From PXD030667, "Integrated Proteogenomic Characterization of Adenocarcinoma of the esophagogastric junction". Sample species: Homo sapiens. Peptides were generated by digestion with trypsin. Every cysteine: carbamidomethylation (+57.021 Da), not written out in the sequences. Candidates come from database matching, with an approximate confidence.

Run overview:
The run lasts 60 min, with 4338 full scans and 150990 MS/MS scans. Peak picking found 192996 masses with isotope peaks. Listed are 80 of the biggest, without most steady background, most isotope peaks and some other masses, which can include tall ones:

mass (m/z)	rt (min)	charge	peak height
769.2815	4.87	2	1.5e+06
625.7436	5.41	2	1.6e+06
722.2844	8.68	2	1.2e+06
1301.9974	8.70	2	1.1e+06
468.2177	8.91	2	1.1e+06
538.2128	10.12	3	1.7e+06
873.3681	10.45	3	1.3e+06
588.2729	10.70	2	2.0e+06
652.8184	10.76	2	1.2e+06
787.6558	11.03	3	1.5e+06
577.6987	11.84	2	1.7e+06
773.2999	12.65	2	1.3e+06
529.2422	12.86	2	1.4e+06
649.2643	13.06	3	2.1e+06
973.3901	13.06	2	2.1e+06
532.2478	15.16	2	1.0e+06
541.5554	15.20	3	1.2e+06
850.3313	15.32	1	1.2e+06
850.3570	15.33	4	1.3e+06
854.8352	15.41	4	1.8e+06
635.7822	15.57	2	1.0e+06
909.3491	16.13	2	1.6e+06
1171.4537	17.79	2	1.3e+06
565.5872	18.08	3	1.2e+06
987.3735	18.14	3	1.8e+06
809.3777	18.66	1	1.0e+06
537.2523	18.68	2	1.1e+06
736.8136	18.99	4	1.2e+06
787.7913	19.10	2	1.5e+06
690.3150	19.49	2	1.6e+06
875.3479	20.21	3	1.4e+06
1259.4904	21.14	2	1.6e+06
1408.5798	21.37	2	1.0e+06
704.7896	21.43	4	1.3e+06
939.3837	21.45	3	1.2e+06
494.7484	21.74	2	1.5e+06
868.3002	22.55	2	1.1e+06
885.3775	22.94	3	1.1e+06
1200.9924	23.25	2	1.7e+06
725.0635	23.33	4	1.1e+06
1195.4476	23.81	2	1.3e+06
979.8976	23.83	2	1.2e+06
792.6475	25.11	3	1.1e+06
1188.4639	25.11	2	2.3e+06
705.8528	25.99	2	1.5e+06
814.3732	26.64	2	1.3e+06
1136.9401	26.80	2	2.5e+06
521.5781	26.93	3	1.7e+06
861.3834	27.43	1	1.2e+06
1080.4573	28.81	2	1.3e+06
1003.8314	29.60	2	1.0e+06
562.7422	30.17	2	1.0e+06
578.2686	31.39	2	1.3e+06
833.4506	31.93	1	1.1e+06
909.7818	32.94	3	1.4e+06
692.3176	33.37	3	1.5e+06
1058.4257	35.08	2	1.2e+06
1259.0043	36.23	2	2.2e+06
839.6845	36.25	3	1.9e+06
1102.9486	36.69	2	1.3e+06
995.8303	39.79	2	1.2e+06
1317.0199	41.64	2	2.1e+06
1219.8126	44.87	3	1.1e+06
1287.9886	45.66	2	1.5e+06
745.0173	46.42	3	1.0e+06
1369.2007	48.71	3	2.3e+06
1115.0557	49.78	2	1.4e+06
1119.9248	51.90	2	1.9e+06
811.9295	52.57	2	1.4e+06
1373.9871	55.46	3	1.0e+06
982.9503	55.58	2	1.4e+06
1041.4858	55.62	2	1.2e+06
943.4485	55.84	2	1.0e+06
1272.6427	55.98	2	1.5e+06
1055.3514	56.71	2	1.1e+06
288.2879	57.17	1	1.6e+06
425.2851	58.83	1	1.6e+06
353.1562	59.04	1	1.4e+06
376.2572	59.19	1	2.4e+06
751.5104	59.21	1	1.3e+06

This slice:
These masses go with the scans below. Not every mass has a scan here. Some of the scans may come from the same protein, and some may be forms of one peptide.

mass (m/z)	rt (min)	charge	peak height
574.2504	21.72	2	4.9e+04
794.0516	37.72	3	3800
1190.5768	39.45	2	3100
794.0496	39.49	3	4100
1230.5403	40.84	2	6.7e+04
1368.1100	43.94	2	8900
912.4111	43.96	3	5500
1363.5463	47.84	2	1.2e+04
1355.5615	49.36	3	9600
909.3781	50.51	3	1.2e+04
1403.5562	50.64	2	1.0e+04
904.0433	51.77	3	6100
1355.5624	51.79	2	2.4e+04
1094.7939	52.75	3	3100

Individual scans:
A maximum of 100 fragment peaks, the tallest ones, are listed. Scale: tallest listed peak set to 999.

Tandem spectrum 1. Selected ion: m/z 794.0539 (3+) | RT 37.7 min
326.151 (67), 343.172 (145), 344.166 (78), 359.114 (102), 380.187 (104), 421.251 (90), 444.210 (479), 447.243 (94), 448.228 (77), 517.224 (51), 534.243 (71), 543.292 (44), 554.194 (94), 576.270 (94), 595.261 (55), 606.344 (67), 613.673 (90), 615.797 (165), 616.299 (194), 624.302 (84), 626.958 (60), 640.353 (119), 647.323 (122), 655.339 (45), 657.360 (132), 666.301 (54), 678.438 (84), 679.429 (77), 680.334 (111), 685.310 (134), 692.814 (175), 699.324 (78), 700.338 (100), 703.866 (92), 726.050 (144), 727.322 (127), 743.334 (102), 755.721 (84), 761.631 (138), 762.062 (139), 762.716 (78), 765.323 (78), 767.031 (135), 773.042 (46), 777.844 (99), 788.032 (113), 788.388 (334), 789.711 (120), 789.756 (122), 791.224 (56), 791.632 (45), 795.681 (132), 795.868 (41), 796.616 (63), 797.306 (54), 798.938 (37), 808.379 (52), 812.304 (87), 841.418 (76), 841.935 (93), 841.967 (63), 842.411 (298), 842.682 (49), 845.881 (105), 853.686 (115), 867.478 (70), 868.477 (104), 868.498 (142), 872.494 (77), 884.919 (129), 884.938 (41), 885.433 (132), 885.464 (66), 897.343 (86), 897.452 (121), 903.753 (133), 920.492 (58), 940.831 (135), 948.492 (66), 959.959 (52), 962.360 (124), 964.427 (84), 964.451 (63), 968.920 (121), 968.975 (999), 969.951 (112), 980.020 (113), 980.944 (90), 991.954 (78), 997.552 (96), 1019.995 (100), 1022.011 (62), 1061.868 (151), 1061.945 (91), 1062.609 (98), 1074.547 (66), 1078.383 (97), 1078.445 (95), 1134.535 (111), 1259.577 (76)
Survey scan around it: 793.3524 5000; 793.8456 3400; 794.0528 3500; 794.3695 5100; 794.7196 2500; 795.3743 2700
Peaks accounted for:
867.478 y8
841.418 y15^2
884.938 y16^2
968.975 y18^2
444.210 b4
699.324 b7
692.814 b13^2
959.959 y18-18^2
595.261 b6-17
788.388 parent-17^3
ID: LDNTPASPPRS[Phospho]PAEPNDIPIAK, uncertain, 55%

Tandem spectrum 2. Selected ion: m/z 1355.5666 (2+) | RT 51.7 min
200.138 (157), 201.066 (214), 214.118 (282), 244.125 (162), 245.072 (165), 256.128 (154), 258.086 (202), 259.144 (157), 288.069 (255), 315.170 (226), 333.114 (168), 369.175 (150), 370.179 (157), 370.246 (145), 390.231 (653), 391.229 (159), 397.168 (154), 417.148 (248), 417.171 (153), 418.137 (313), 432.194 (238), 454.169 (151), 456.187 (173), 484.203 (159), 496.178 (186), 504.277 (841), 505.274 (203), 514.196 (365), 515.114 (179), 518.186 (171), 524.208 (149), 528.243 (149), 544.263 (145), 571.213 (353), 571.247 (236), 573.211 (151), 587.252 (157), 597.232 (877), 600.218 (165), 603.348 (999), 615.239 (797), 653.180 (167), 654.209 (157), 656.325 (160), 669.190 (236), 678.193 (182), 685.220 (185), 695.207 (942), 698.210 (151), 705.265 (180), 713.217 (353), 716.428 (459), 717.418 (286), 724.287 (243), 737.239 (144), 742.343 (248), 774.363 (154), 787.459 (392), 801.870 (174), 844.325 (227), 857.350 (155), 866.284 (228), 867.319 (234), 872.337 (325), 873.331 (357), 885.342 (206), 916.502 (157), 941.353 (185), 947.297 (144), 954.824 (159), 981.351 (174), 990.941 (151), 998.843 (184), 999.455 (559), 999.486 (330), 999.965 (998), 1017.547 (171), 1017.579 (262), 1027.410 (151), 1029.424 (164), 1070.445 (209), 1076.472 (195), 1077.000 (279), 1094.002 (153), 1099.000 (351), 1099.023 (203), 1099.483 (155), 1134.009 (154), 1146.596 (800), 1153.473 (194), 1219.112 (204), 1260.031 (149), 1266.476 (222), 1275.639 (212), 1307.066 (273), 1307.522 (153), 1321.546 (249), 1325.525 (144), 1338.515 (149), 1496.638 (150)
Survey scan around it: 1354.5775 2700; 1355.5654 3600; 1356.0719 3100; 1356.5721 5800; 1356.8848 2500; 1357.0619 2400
Peaks accounted for:
390.231 y4
504.277 y5
603.348 y6
716.428 y7
787.459 y8
916.502 y9
1017.547 y10
1146.596 y11
1275.639 y12
999.455 y19^2
515.114 b4
713.217 b6
200.138 y2-18
990.941 y19-17^2
201.066 b2-18
417.148 b4-98
514.196 b5-98
615.239 b6-98
695.207 b6-18
872.337 b8-98
685.220 a6
456.187 internal PTPC
999.965 y19^2 iso1
ID: MSES[Phospho]PTPCSGSSFEETEALVNTAAK, favoured, 65% or MS[Phospho]ESPTPCSGSSFEETEALVNTAAK, outside chance, 35%

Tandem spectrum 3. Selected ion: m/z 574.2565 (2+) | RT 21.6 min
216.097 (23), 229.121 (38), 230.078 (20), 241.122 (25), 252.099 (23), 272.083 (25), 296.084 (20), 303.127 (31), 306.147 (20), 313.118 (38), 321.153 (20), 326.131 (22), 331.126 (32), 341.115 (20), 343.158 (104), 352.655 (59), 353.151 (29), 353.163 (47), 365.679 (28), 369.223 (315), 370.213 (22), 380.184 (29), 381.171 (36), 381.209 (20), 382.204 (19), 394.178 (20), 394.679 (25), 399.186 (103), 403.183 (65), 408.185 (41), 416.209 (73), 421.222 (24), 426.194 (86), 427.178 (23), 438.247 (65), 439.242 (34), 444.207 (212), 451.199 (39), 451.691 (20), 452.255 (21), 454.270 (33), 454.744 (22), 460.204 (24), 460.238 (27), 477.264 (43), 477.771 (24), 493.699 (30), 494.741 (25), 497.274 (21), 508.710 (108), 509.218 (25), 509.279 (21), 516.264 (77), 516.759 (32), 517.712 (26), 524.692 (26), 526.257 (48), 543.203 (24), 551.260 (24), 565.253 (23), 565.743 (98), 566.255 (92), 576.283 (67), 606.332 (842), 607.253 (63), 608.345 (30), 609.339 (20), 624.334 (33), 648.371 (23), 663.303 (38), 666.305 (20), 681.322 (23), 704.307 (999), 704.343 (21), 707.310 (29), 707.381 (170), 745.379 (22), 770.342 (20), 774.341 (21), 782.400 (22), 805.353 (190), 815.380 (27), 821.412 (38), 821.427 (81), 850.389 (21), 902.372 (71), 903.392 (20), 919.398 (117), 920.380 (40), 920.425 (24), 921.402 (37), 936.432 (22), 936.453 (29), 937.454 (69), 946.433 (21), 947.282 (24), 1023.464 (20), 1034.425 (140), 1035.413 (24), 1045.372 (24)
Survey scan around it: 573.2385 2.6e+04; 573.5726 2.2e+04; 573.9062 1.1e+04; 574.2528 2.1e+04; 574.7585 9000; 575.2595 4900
Peaks accounted for:
369.223 y3
607.253 y5
704.307 y6
352.655 y6^2
805.353 y7
403.183 y7^2
919.398 y8
460.204 y8^2
1034.425 y9
517.712 y9^2
229.121 b2
343.158 b3
444.207 b4
438.247 y4-98
509.279 y5-98
606.332 y6-98
707.381 y7-98
394.178 y7-18^2
821.427 y8-98
902.372 y8-17
451.199 y8-18^2
451.691 y8-17^2
936.453 y9-98
508.710 y9-18^2
326.131 b3-17
426.194 b4-18
427.178 b4-17
681.322 b7-98
416.209 a4
565.253 parent-18^2
565.743 parent-17^2
216.097 internal NT
230.078 internal DN
ID: LDNTPAS[Phospho]PPR, secure, 99%

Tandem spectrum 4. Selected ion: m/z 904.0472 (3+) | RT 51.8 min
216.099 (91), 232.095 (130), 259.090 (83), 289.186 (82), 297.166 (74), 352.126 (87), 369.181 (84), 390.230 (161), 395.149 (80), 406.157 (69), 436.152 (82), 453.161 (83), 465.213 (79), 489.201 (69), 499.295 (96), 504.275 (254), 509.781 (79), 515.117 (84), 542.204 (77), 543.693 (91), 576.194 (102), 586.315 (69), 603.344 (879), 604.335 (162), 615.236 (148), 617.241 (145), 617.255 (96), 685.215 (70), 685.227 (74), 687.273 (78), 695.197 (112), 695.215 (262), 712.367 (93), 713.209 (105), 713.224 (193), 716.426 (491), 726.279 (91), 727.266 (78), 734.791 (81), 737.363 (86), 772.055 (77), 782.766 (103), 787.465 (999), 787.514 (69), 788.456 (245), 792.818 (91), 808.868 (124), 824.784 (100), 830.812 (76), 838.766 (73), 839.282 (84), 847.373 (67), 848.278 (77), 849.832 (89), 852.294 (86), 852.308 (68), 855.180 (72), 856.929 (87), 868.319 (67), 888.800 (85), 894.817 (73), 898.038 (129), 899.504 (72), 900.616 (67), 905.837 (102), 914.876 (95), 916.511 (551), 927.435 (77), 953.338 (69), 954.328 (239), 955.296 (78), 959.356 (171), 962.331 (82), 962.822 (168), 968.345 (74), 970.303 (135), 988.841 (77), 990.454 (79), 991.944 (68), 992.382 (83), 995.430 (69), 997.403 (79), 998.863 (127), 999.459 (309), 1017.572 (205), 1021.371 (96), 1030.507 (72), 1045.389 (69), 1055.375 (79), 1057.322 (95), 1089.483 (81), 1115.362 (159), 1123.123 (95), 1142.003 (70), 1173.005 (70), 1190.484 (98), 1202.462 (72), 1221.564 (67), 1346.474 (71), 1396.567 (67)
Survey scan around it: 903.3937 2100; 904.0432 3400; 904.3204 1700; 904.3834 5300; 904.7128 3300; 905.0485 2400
Peaks accounted for:
289.186 y3
390.230 y4
504.275 y5
603.344 y6
716.426 y7
787.465 y8
916.511 y9
1017.572 y10
999.459 y19^2
515.117 b4
713.224 b6
970.303 b8
1057.322 b9
586.315 y6-17
990.454 y19-18^2
1173.005 y22-18^2
615.236 b6-98
695.215 b6-18
959.356 b9-98
685.227 a6
898.038 parent-18^3
216.099 internal NT
259.090 internal EE
406.157 internal FEE
ID: MSES[Phospho]PTPCSGSSFEETEALVNTAAK, favoured, 80% or MS[Phospho]ESPTPCSGSSFEETEALVNTAAK, outside chance, 20%

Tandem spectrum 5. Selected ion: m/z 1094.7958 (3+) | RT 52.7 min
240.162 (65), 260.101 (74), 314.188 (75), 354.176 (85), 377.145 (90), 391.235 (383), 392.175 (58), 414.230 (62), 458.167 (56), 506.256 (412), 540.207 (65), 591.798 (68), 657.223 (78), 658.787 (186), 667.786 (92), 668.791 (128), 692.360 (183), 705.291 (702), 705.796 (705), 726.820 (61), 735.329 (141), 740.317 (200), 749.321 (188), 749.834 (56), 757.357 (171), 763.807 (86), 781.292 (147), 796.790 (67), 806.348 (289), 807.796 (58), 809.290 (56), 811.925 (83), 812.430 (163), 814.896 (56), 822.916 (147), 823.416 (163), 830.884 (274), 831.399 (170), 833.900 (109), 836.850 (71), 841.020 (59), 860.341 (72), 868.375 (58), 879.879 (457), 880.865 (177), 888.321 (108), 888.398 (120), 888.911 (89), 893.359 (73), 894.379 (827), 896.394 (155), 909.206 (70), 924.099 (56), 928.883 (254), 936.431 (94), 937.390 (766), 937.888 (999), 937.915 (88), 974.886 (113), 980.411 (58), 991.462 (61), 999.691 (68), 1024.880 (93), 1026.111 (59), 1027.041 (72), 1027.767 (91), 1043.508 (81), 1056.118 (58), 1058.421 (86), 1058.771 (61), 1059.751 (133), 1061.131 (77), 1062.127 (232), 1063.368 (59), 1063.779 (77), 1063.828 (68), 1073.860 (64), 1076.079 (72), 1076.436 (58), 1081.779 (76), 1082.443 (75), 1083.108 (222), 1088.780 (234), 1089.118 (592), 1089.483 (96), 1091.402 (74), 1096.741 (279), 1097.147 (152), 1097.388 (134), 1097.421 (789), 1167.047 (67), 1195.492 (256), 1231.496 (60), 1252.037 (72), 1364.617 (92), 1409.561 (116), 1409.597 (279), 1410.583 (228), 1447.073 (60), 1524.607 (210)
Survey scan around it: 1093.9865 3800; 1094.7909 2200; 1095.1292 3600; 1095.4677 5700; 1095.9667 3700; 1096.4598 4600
Peaks accounted for:
391.235 y3
506.256 y4
692.360 y6
936.431 y8
1409.597 y12
705.291 y12^2
1524.607 y13
893.359 y15^2
974.886 y16^2
1082.443 y18^2
781.292 b6
894.379 b7
667.786 b11^2
749.321 b12^2
806.348 b13^2
879.879 b14^2
937.390 b15^2
1231.496 b20^2
458.167 b4-98
658.787 b11-18^2
740.317 b12-18^2
757.357 b13-98^2
830.884 b14-98^2
888.398 b15-98^2
928.883 b15-17^2
1062.127 parent-98^3
1088.780 parent-18^3
1089.118 parent-17^3
354.176 internal PQQ
377.145 internal NFD
540.207 internal YNFD
705.796 y12^2 iso1
937.888 b15^2 iso1
ID: MQES[Phospho]PKLPQQSYNFDPDTCDESVDPFK, secure, 99%

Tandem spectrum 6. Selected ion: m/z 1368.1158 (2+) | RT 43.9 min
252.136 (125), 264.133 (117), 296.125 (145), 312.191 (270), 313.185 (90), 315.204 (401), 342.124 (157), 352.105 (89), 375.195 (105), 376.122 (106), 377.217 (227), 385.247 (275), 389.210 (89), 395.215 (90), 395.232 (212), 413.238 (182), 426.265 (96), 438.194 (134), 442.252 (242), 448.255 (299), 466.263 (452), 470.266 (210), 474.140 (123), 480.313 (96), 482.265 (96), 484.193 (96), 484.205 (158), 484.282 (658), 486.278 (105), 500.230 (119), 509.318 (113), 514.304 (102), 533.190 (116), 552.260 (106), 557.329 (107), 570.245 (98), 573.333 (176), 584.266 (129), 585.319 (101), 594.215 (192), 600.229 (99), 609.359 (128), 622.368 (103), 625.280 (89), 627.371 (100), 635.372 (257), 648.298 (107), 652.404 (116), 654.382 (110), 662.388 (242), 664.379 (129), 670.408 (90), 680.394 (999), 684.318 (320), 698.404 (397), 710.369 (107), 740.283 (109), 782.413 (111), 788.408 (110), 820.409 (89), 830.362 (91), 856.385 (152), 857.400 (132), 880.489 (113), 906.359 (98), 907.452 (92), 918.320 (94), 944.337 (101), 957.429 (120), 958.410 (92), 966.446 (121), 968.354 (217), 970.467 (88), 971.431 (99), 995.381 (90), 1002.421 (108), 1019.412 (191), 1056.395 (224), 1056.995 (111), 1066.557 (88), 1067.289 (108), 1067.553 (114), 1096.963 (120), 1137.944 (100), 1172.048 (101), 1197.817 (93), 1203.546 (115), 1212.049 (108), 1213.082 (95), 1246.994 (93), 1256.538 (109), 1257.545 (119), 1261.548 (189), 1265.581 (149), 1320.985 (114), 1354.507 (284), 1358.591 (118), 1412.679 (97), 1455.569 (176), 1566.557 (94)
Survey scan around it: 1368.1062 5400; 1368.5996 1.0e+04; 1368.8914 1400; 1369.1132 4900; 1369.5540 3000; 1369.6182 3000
Peaks accounted for:
315.204 y3
968.354 y9
1354.507 y13
1455.569 y14
906.359 y18^2
1019.412 y20^2
312.191 b3
627.371 b6
698.404 b7
957.429 y10-98
1256.538 y13-98
1096.963 y22-17^2
1212.049 y25-98^2
609.359 b6-18
680.394 b7-18
670.408 a7
413.238 internal PLTT
1257.545 y13-98 iso1
ID: TLPLTTAPEAGEVTPSDSGGQEDS[Phospho]PAK, probable, 85%

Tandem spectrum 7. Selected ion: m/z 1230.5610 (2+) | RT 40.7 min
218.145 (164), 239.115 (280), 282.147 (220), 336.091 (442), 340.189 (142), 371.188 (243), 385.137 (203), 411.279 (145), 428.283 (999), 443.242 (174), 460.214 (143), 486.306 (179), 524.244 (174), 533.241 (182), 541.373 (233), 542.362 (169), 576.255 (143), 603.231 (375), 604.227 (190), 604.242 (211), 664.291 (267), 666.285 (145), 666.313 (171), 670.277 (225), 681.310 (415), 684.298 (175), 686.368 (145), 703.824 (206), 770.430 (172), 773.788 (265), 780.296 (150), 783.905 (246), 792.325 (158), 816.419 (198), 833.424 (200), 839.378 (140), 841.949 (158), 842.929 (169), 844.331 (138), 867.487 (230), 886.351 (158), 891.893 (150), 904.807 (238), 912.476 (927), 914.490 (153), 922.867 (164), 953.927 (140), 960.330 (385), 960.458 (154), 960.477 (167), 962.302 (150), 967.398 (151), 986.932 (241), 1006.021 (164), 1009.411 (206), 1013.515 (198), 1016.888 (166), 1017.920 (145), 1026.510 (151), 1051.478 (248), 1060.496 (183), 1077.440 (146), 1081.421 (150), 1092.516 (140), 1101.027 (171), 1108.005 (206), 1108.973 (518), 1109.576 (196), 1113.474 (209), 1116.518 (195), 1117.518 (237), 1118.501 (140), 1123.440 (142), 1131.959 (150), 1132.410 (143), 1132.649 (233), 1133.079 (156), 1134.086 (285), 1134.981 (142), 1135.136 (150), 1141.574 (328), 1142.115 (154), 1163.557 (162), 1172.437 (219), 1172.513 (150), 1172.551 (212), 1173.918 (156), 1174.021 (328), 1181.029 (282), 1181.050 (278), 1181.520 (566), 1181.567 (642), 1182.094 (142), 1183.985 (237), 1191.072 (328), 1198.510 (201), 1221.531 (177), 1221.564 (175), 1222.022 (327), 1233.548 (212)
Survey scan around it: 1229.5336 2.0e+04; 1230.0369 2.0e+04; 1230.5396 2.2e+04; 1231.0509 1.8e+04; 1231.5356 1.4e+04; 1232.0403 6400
Peaks accounted for:
428.283 y4
541.373 y5
770.430 y7
867.487 y8
666.313 y12^2
1116.518 y20^2
1174.021 y21^2
1108.005 y20-17^2
524.244 b5-17
681.310 b7-98
1198.510 b11-98
1113.474 b20-17^2
1181.567 parent-98^2
1221.564 parent-18^2
ID: LDNTPAS[Phospho]PPRS[Phospho]PAEPNDIPIAK, uncertain, 60% or LDNT[Phospho]PASPPRS[Phospho]PAEPNDIPIAK, outside chance, 30%

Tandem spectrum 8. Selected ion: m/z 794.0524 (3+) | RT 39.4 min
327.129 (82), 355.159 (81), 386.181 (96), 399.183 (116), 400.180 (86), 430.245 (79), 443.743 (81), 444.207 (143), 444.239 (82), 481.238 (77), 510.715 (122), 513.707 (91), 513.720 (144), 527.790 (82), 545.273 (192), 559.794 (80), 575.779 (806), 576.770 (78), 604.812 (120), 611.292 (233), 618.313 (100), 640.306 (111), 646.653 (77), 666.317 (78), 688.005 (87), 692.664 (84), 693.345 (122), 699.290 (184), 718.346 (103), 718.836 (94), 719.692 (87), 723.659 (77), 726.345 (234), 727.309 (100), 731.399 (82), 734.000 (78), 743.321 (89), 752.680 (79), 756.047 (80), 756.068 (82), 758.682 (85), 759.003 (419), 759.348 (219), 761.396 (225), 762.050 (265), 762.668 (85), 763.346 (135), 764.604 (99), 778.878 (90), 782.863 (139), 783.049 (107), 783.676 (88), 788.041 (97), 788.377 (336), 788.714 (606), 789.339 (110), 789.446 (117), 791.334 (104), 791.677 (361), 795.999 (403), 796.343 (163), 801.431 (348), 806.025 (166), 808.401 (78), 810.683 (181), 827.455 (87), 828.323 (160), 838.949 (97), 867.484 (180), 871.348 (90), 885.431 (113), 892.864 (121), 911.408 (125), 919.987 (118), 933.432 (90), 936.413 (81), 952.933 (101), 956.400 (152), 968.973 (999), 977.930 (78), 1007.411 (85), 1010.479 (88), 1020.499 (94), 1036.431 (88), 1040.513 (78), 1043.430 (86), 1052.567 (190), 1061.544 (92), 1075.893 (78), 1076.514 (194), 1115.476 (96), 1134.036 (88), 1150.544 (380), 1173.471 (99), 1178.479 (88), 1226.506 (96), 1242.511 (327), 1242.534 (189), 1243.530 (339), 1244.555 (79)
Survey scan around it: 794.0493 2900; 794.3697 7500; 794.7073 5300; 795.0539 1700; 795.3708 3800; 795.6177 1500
Relative to scan 3, this peptide measures about 1232.64 Da heavier. Shared peaks include that scan's b4. Moved by the same mass, divided by the ion's charge: scan 3's y6^2 to 968.973 (y18^2 here), y8^2 to 1076.514 (y20^2 here), y9^2 to 1134.036 (y21^2 here).
Peaks accounted for:
867.484 y8
801.431 y15^2
968.973 y18^2
1076.514 y20^2
1134.036 y21^2
444.207 b4
919.987 y18-98^2
1010.479 y19-18^2
761.396 parent-98^3
788.041 parent-18^3
788.377 parent-17^3
788.714 parent-17^3 iso1
ID: LDNTPAS[Phospho]PPRSPAEPNDIPIAK, probable, 85%

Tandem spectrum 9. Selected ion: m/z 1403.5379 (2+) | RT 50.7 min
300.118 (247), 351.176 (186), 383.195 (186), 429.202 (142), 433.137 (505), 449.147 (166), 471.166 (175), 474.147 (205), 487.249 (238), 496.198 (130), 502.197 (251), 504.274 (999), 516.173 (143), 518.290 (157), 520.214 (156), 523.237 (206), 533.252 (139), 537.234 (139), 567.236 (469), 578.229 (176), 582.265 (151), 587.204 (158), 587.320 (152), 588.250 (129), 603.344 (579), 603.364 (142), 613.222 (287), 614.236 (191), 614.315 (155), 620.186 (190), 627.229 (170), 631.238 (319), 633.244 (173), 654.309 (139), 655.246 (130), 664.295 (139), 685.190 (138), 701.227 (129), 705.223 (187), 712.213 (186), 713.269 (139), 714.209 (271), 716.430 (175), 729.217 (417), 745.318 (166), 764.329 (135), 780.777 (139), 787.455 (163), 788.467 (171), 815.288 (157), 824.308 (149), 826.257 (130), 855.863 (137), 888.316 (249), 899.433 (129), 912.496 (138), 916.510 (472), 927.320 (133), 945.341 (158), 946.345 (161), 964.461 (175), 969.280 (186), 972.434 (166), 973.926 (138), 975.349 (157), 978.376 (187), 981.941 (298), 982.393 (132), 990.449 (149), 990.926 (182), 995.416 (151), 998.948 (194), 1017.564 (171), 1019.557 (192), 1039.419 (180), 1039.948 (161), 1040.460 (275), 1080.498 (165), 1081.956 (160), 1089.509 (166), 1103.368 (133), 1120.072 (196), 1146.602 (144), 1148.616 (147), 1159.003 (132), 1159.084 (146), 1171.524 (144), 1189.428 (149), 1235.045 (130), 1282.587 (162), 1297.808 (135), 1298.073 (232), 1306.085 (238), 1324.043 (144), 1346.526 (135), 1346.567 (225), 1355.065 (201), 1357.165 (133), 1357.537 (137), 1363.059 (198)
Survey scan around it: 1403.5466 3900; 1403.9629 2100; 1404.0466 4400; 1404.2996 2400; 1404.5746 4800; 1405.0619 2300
Peaks accounted for:
504.274 y5
603.344 y6
716.430 y7
787.455 y8
916.510 y9
1017.564 y10
1146.602 y11
990.926 y18^2
729.217 b6
826.257 b7
487.249 y5-17
982.393 y18-17^2
990.449 y19-98^2
1089.509 y21-98^2
300.118 b3-64
433.137 b4-98
631.238 b6-98
888.316 b8-98
975.349 b9-98
ID: M[Oxidation]SES[Phospho]PTPCSGSS[Phospho]FEETEALVNTAAK, outside chance, 30% or M[Oxidation]SES[Phospho]PTPCSGS[Phospho]SFEETEALVNTAAK, outside chance, 25% or M[Oxidation]S[Phospho]ESPTPCSGSS[Phospho]FEETEALVNTAAK, outside chance, 15% or M[Oxidation]S[Phospho]ESPTPCSGS[Phospho]SFEETEALVNTAAK, outside chance, 10%

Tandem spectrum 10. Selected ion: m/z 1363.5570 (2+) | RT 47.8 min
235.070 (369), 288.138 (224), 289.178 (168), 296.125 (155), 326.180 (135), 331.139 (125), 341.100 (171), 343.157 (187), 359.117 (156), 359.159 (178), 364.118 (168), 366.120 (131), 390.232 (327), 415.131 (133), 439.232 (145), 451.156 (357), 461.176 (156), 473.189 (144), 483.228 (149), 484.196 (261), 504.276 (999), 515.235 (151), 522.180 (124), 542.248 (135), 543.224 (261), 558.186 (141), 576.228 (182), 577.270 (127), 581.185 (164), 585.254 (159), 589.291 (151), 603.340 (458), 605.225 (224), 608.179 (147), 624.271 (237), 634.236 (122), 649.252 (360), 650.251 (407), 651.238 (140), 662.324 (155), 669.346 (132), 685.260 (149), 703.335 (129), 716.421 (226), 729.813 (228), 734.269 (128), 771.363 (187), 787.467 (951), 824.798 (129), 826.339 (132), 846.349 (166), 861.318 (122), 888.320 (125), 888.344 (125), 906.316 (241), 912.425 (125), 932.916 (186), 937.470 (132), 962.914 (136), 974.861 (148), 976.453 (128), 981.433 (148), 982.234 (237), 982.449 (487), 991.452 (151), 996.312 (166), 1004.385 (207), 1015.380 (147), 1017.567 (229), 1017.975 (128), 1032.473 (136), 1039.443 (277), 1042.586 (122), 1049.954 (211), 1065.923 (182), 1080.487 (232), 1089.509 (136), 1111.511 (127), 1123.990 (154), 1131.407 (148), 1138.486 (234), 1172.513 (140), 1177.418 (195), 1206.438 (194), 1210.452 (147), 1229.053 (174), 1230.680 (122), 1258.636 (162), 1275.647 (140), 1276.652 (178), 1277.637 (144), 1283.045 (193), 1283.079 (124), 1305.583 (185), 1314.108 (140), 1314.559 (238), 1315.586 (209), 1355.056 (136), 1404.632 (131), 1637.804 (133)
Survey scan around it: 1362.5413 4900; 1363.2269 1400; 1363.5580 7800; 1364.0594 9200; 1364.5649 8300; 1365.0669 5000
Peaks accounted for:
390.232 y4
504.276 y5
603.340 y6
716.421 y7
787.467 y8
1017.567 y10
1275.647 y12
1039.443 y19^2
1138.486 y21^2
235.070 b2
364.118 b3
451.156 b4
649.252 b6
906.316 b8
1258.636 y12-17
703.335 y13-17^2
1089.509 y21-98^2
585.254 b6-64
888.320 b8-18
1206.438 b12-98
1314.559 parent-98^2
1355.056 parent-17^2
543.224 internal PTPCS
1276.652 y12 iso1
ID: M[Oxidation]SESPTPCSGSS[Phospho]FEETEALVNTAAK, uncertain, 40% or M[Oxidation]SESPTPCSGS[Phospho]SFEETEALVNTAAK, uncertain, 40% or M[Oxidation]SESPTPCS[Phospho]GSSFEETEALVNTAAK, outside chance, 15%

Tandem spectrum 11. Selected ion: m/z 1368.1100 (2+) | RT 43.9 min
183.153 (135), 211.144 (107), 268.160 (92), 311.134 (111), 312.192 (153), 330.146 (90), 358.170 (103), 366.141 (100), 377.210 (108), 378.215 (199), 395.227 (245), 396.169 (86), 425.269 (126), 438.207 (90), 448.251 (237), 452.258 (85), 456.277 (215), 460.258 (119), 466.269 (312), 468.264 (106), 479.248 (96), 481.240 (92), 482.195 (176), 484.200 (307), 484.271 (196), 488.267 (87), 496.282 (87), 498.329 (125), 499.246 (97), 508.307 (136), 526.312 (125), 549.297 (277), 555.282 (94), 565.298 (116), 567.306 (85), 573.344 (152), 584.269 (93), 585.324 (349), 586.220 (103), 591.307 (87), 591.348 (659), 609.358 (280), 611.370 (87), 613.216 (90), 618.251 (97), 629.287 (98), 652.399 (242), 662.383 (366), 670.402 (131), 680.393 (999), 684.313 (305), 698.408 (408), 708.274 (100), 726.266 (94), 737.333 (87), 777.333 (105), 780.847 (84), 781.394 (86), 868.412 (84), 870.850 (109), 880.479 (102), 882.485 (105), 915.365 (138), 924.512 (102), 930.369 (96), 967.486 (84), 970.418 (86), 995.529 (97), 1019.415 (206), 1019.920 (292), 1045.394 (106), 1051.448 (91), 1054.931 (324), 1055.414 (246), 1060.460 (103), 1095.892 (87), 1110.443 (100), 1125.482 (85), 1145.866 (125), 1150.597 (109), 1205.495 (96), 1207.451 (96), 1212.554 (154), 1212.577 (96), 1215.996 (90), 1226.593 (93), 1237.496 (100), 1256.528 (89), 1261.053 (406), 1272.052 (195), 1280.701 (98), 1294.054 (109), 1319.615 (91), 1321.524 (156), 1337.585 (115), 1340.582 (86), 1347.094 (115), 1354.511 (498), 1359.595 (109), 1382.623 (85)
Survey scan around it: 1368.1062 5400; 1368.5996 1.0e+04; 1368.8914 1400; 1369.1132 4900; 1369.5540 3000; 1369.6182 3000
Same precursor as scan 6 and at about the same time. The peaks in common include scan 6's b3, b7, y13 and y20^2.
Peaks accounted for:
482.195 y4
726.266 y6
1055.414 y10
1354.511 y13
870.850 y17^2
1019.415 y20^2
1054.931 y21^2
1261.053 y25^2
312.192 b3
425.269 b4
698.408 b7
924.512 b9
995.529 b10
499.246 y5-98
1256.528 y13-98
970.418 y20-98^2
508.307 b5-18
609.358 b6-18
680.393 b7-18
1359.595 parent-17^2
484.200 internal PEAGE
1019.920 y20^2 iso1
ID: TLPLTTAPEAGEVTPSDSGGQEDS[Phospho]PAK, probable, 90%

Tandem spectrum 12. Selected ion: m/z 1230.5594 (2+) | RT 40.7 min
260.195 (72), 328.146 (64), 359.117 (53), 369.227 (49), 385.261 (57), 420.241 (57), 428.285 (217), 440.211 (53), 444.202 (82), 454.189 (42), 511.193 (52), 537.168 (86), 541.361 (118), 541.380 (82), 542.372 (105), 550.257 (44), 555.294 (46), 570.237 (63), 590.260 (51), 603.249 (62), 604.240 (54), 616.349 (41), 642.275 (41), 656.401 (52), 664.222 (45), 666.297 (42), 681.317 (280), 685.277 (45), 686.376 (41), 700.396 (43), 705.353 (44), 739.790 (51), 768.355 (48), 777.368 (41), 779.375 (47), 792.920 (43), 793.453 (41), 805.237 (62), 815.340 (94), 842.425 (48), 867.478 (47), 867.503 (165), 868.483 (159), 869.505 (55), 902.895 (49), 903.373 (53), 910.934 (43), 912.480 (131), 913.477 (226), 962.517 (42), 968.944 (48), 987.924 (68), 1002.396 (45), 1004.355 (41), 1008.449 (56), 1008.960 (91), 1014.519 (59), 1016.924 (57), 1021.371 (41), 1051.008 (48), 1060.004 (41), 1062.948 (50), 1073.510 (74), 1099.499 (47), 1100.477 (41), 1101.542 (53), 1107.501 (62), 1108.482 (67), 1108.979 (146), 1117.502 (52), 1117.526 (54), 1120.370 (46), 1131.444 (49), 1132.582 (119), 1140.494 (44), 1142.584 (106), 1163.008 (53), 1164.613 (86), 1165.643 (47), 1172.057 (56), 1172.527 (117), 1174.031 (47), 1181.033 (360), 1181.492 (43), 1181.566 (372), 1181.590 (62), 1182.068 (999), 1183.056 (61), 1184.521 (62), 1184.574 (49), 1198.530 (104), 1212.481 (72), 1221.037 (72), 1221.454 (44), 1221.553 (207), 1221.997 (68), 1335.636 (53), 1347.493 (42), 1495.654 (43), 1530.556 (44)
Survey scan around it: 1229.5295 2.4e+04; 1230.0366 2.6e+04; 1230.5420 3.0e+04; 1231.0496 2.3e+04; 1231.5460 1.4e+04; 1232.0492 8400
Relative to scan 8, the neutral mass is about 79.97 Da heavier. The peaks in common include scan 8's b4 and y8. Shifted by that mass, divided by the ion's charge: scan 8's y18^2 to 1008.960, y21^2 to 1174.031.
Peaks accounted for:
428.285 y4
541.380 y5
656.401 y6
867.503 y8
1164.613 y11
1008.960 y18^2
1174.031 y21^2
444.202 b4
1016.924 b18^2
1107.501 y20-18^2
681.317 b7-98
1198.530 b11-98
1495.654 b14-98
1181.566 parent-98^2
1221.553 parent-18^2
440.211 internal PNDI
1182.068 parent-98^2 iso1
ID: LDNTPAS[Phospho]PPRS[Phospho]PAEPNDIPIAK, probable, 85%

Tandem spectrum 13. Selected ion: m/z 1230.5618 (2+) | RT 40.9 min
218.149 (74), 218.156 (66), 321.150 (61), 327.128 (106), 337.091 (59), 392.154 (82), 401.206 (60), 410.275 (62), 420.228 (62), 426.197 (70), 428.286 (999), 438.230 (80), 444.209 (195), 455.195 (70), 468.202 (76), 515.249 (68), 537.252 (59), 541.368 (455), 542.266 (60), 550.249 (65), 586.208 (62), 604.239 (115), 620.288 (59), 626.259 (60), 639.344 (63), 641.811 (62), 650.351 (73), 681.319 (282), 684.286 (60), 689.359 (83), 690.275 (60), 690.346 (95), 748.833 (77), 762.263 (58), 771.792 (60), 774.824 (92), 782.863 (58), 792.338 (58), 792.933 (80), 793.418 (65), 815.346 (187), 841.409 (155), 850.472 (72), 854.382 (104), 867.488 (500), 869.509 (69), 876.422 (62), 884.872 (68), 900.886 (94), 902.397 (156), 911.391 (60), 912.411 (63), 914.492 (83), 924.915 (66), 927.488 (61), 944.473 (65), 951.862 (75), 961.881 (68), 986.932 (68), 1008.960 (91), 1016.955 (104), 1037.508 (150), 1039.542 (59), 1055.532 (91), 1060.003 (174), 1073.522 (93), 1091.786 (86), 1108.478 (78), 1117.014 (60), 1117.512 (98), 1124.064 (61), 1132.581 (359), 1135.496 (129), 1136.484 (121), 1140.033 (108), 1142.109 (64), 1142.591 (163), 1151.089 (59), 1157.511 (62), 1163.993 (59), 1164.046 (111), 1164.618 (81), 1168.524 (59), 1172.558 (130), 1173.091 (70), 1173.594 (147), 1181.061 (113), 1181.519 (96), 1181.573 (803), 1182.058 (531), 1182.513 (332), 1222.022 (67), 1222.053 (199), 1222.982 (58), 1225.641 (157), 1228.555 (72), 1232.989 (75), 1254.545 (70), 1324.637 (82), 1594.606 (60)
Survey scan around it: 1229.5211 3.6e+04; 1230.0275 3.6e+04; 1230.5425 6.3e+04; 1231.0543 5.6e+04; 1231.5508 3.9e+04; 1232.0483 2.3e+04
The same precursor as scan 12 and at about the same time. The peaks in common include scan 12's b4, y4, y5, y8, y11 and y18^2.
Peaks accounted for:
218.149 y2
428.286 y4
541.368 y5
867.488 y8
1164.618 y11
841.409 y15^2
924.915 y16^2
1008.960 y18^2
444.209 b4
1157.511 b21^2
410.275 y4-18
850.472 y8-17
426.197 b4-18
681.319 b7-98
762.263 b7-17
911.391 b17-98^2
951.862 b17-17^2
1181.573 parent-98^2
1222.053 parent-17^2
327.128 internal PND
650.351 internal PNDIPI
ID: LDNTPAS[Phospho]PPRS[Phospho]PAEPNDIPIAK, probable, 90%

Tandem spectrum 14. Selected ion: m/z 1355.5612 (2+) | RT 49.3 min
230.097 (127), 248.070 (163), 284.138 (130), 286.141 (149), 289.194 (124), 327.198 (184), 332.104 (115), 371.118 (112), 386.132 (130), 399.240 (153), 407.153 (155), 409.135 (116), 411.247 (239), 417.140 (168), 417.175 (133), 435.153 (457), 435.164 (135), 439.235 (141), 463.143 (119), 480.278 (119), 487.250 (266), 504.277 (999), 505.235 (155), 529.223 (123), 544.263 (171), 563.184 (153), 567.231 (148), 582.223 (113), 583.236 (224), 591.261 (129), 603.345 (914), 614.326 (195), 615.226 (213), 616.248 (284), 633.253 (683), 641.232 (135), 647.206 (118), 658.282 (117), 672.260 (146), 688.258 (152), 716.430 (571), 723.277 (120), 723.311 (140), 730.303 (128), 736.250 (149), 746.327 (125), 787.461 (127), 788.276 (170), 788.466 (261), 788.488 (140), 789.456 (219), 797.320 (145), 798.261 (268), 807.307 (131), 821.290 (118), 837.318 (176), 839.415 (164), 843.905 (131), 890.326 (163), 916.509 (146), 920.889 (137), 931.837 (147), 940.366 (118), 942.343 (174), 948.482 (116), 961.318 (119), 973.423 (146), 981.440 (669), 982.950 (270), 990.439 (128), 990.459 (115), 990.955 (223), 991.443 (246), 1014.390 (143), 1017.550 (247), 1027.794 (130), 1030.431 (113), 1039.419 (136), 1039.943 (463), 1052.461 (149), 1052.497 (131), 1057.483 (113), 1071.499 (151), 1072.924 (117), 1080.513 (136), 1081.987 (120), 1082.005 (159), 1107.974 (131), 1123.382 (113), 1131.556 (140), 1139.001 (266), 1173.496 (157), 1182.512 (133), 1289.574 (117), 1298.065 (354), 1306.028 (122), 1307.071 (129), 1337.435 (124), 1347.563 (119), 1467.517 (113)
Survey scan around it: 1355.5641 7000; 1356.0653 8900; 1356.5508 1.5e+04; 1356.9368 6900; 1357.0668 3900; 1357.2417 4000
Peaks accounted for:
504.277 y5
603.345 y6
716.430 y7
787.461 y8
916.509 y9
1017.550 y10
435.153 b4
633.253 b6
730.303 b7
890.326 b8
487.250 y5-17
990.459 y19-98^2
1030.431 y19-18^2
1173.496 y22-17^2
417.140 b4-18
286.141 internal SPT
990.955 y19-98^2 iso1
ID: MSESPTPCSGSS[Phospho]FEETEALVNTAAK, uncertain, 40% or MSESPTPCSGS[Phospho]SFEETEALVNTAAK, outside chance, 30% or MSESPTPCS[Phospho]GSSFEETEALVNTAAK, outside chance, 15%

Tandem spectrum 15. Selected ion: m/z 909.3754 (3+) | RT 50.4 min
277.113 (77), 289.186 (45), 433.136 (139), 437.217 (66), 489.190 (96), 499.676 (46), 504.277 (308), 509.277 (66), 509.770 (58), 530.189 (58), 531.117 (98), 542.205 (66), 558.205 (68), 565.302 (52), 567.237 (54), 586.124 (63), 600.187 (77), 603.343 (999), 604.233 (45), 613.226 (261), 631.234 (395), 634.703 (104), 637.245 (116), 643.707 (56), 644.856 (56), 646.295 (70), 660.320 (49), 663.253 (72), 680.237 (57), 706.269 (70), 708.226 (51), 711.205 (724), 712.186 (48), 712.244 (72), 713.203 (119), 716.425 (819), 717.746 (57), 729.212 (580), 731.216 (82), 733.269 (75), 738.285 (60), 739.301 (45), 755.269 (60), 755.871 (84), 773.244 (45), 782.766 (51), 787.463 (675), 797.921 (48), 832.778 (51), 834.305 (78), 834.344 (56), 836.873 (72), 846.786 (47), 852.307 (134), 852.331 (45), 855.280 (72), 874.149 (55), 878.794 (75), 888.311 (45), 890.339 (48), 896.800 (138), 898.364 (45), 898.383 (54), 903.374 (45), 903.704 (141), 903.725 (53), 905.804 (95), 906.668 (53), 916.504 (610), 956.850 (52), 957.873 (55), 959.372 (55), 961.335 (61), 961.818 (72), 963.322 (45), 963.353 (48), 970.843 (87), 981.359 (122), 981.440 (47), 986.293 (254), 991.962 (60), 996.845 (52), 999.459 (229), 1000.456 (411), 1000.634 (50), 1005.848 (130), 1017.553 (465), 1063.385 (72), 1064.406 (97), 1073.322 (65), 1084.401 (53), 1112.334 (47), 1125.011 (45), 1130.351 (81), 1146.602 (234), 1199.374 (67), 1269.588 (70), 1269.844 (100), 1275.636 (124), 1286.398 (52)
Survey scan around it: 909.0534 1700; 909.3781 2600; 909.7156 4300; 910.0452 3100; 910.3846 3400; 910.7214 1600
Peaks accounted for:
289.186 y3
504.277 y5
603.343 y6
716.425 y7
787.463 y8
916.504 y9
1017.553 y10
509.277 y10^2
1146.602 y11
1275.636 y12
999.459 y19^2
531.117 b4
729.212 b6
986.293 b8
1073.322 b9
1130.351 b10
433.136 b4-98
530.189 b5-98
631.234 b6-98
711.205 b6-18
888.311 b8-98
1112.334 b10-18
1199.374 b11-18
1286.398 b12-18
903.374 parent-18^3
903.704 parent-17^3
ID: M[Oxidation]SES[Phospho]PTPCSGSSFEETEALVNTAAK, favoured, 75% or M[Oxidation]S[Phospho]ESPTPCSGSSFEETEALVNTAAK, outside chance, 20%

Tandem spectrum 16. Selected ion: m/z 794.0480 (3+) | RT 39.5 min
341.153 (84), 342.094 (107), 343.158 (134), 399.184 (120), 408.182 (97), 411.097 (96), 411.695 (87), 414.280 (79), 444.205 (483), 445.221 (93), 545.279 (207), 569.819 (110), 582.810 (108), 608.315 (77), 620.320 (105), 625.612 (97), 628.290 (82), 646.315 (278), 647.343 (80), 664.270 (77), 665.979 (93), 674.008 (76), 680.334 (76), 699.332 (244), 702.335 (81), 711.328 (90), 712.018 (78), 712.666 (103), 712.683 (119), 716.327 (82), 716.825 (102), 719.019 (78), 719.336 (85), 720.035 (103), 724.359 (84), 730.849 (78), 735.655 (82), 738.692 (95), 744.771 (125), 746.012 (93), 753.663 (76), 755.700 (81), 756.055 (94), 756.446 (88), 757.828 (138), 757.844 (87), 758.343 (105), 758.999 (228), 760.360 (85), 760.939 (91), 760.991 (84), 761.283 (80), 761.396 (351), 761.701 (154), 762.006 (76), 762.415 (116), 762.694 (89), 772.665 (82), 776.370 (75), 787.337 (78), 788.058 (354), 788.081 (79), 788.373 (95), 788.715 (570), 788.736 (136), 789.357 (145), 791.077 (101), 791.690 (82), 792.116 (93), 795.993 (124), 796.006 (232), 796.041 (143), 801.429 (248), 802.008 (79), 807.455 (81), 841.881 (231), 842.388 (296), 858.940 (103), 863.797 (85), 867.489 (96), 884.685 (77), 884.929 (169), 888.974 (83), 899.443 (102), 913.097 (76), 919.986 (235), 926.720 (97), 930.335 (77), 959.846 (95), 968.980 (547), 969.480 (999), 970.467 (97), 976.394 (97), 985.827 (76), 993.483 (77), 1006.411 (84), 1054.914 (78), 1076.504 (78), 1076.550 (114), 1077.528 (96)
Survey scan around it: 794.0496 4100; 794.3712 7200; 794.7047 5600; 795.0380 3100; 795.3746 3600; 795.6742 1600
The same precursor as scan 8 and at about the same time. Recurring here: scan 8's b4, y8, y15^2, y18^2 and y20^2.
Peaks accounted for:
867.489 y8
582.810 y11^2
801.429 y15^2
884.929 y16^2
968.980 y18^2
1076.504 y20^2
343.158 b3
444.205 b4
919.986 y18-98^2
761.283 b7-18
608.315 b12-98^2
761.396 parent-98^3
788.058 parent-18^3
788.373 parent-17^3
969.480 y18^2 iso1
ID: LDNTPAS[Phospho]PPRSPAEPNDIPIAK, probable, 85%

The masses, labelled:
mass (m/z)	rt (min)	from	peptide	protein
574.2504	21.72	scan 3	LDNTPAS[Phospho]PPR	TACC2
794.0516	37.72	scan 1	LDNTPASPPRS[Phospho]PAEPNDIPIAK (uncertain)	TACC2, if the peptide is right
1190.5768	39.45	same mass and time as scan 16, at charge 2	LDNTPAS[Phospho]PPRSPAEPNDIPIAK	TACC2
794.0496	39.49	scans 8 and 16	LDNTPAS[Phospho]PPRSPAEPNDIPIAK	TACC2
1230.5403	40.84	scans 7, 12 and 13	LDNTPAS[Phospho]PPRS[Phospho]PAEPNDIPIAK	TACC2
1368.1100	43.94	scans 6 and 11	TLPLTTAPEAGEVTPSDSGGQEDS[Phospho]PAK	TACC2
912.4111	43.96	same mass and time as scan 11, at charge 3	TLPLTTAPEAGEVTPSDSGGQEDS[Phospho]PAK	TACC2
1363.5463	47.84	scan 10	M[Oxidation]SESPTPCSGSS[Phospho]FEETEALVNTAAK (site uncertain)	TACC2
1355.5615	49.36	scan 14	MSESPTPCSGSS[Phospho]FEETEALVNTAAK (site uncertain)	TACC2
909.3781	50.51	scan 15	M[Oxidation]SES[Phospho]PTPCSGSSFEETEALVNTAAK (site uncertain)	TACC2
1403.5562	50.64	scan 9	M[Oxidation]SES[Phospho]PTPCSGSS[Phospho]FEETEALVNTAAK (only a guess)	TACC2, if the peptide is right
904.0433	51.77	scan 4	MSES[Phospho]PTPCSGSSFEETEALVNTAAK (site uncertain)	TACC2
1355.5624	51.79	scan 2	MSES[Phospho]PTPCSGSSFEETEALVNTAAK (site uncertain)	TACC2
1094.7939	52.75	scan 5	MQES[Phospho]PKLPQQSYNFDPDTCDESVDPFK	TACC2

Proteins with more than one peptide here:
- Scans 2, 3, 4, 5, 6, 7, 8, 10, 11, 12, 13, 14, 15 and 16: 5 peptides of Transforming acidic coiled-coil-containing protein 2 (TACC2, O95359). These scans cover residues 2233-2259, 2311-2332, 2356-2382 and 2566-2590 of its 2948 residues. Scans 1 and 9 may belong here too.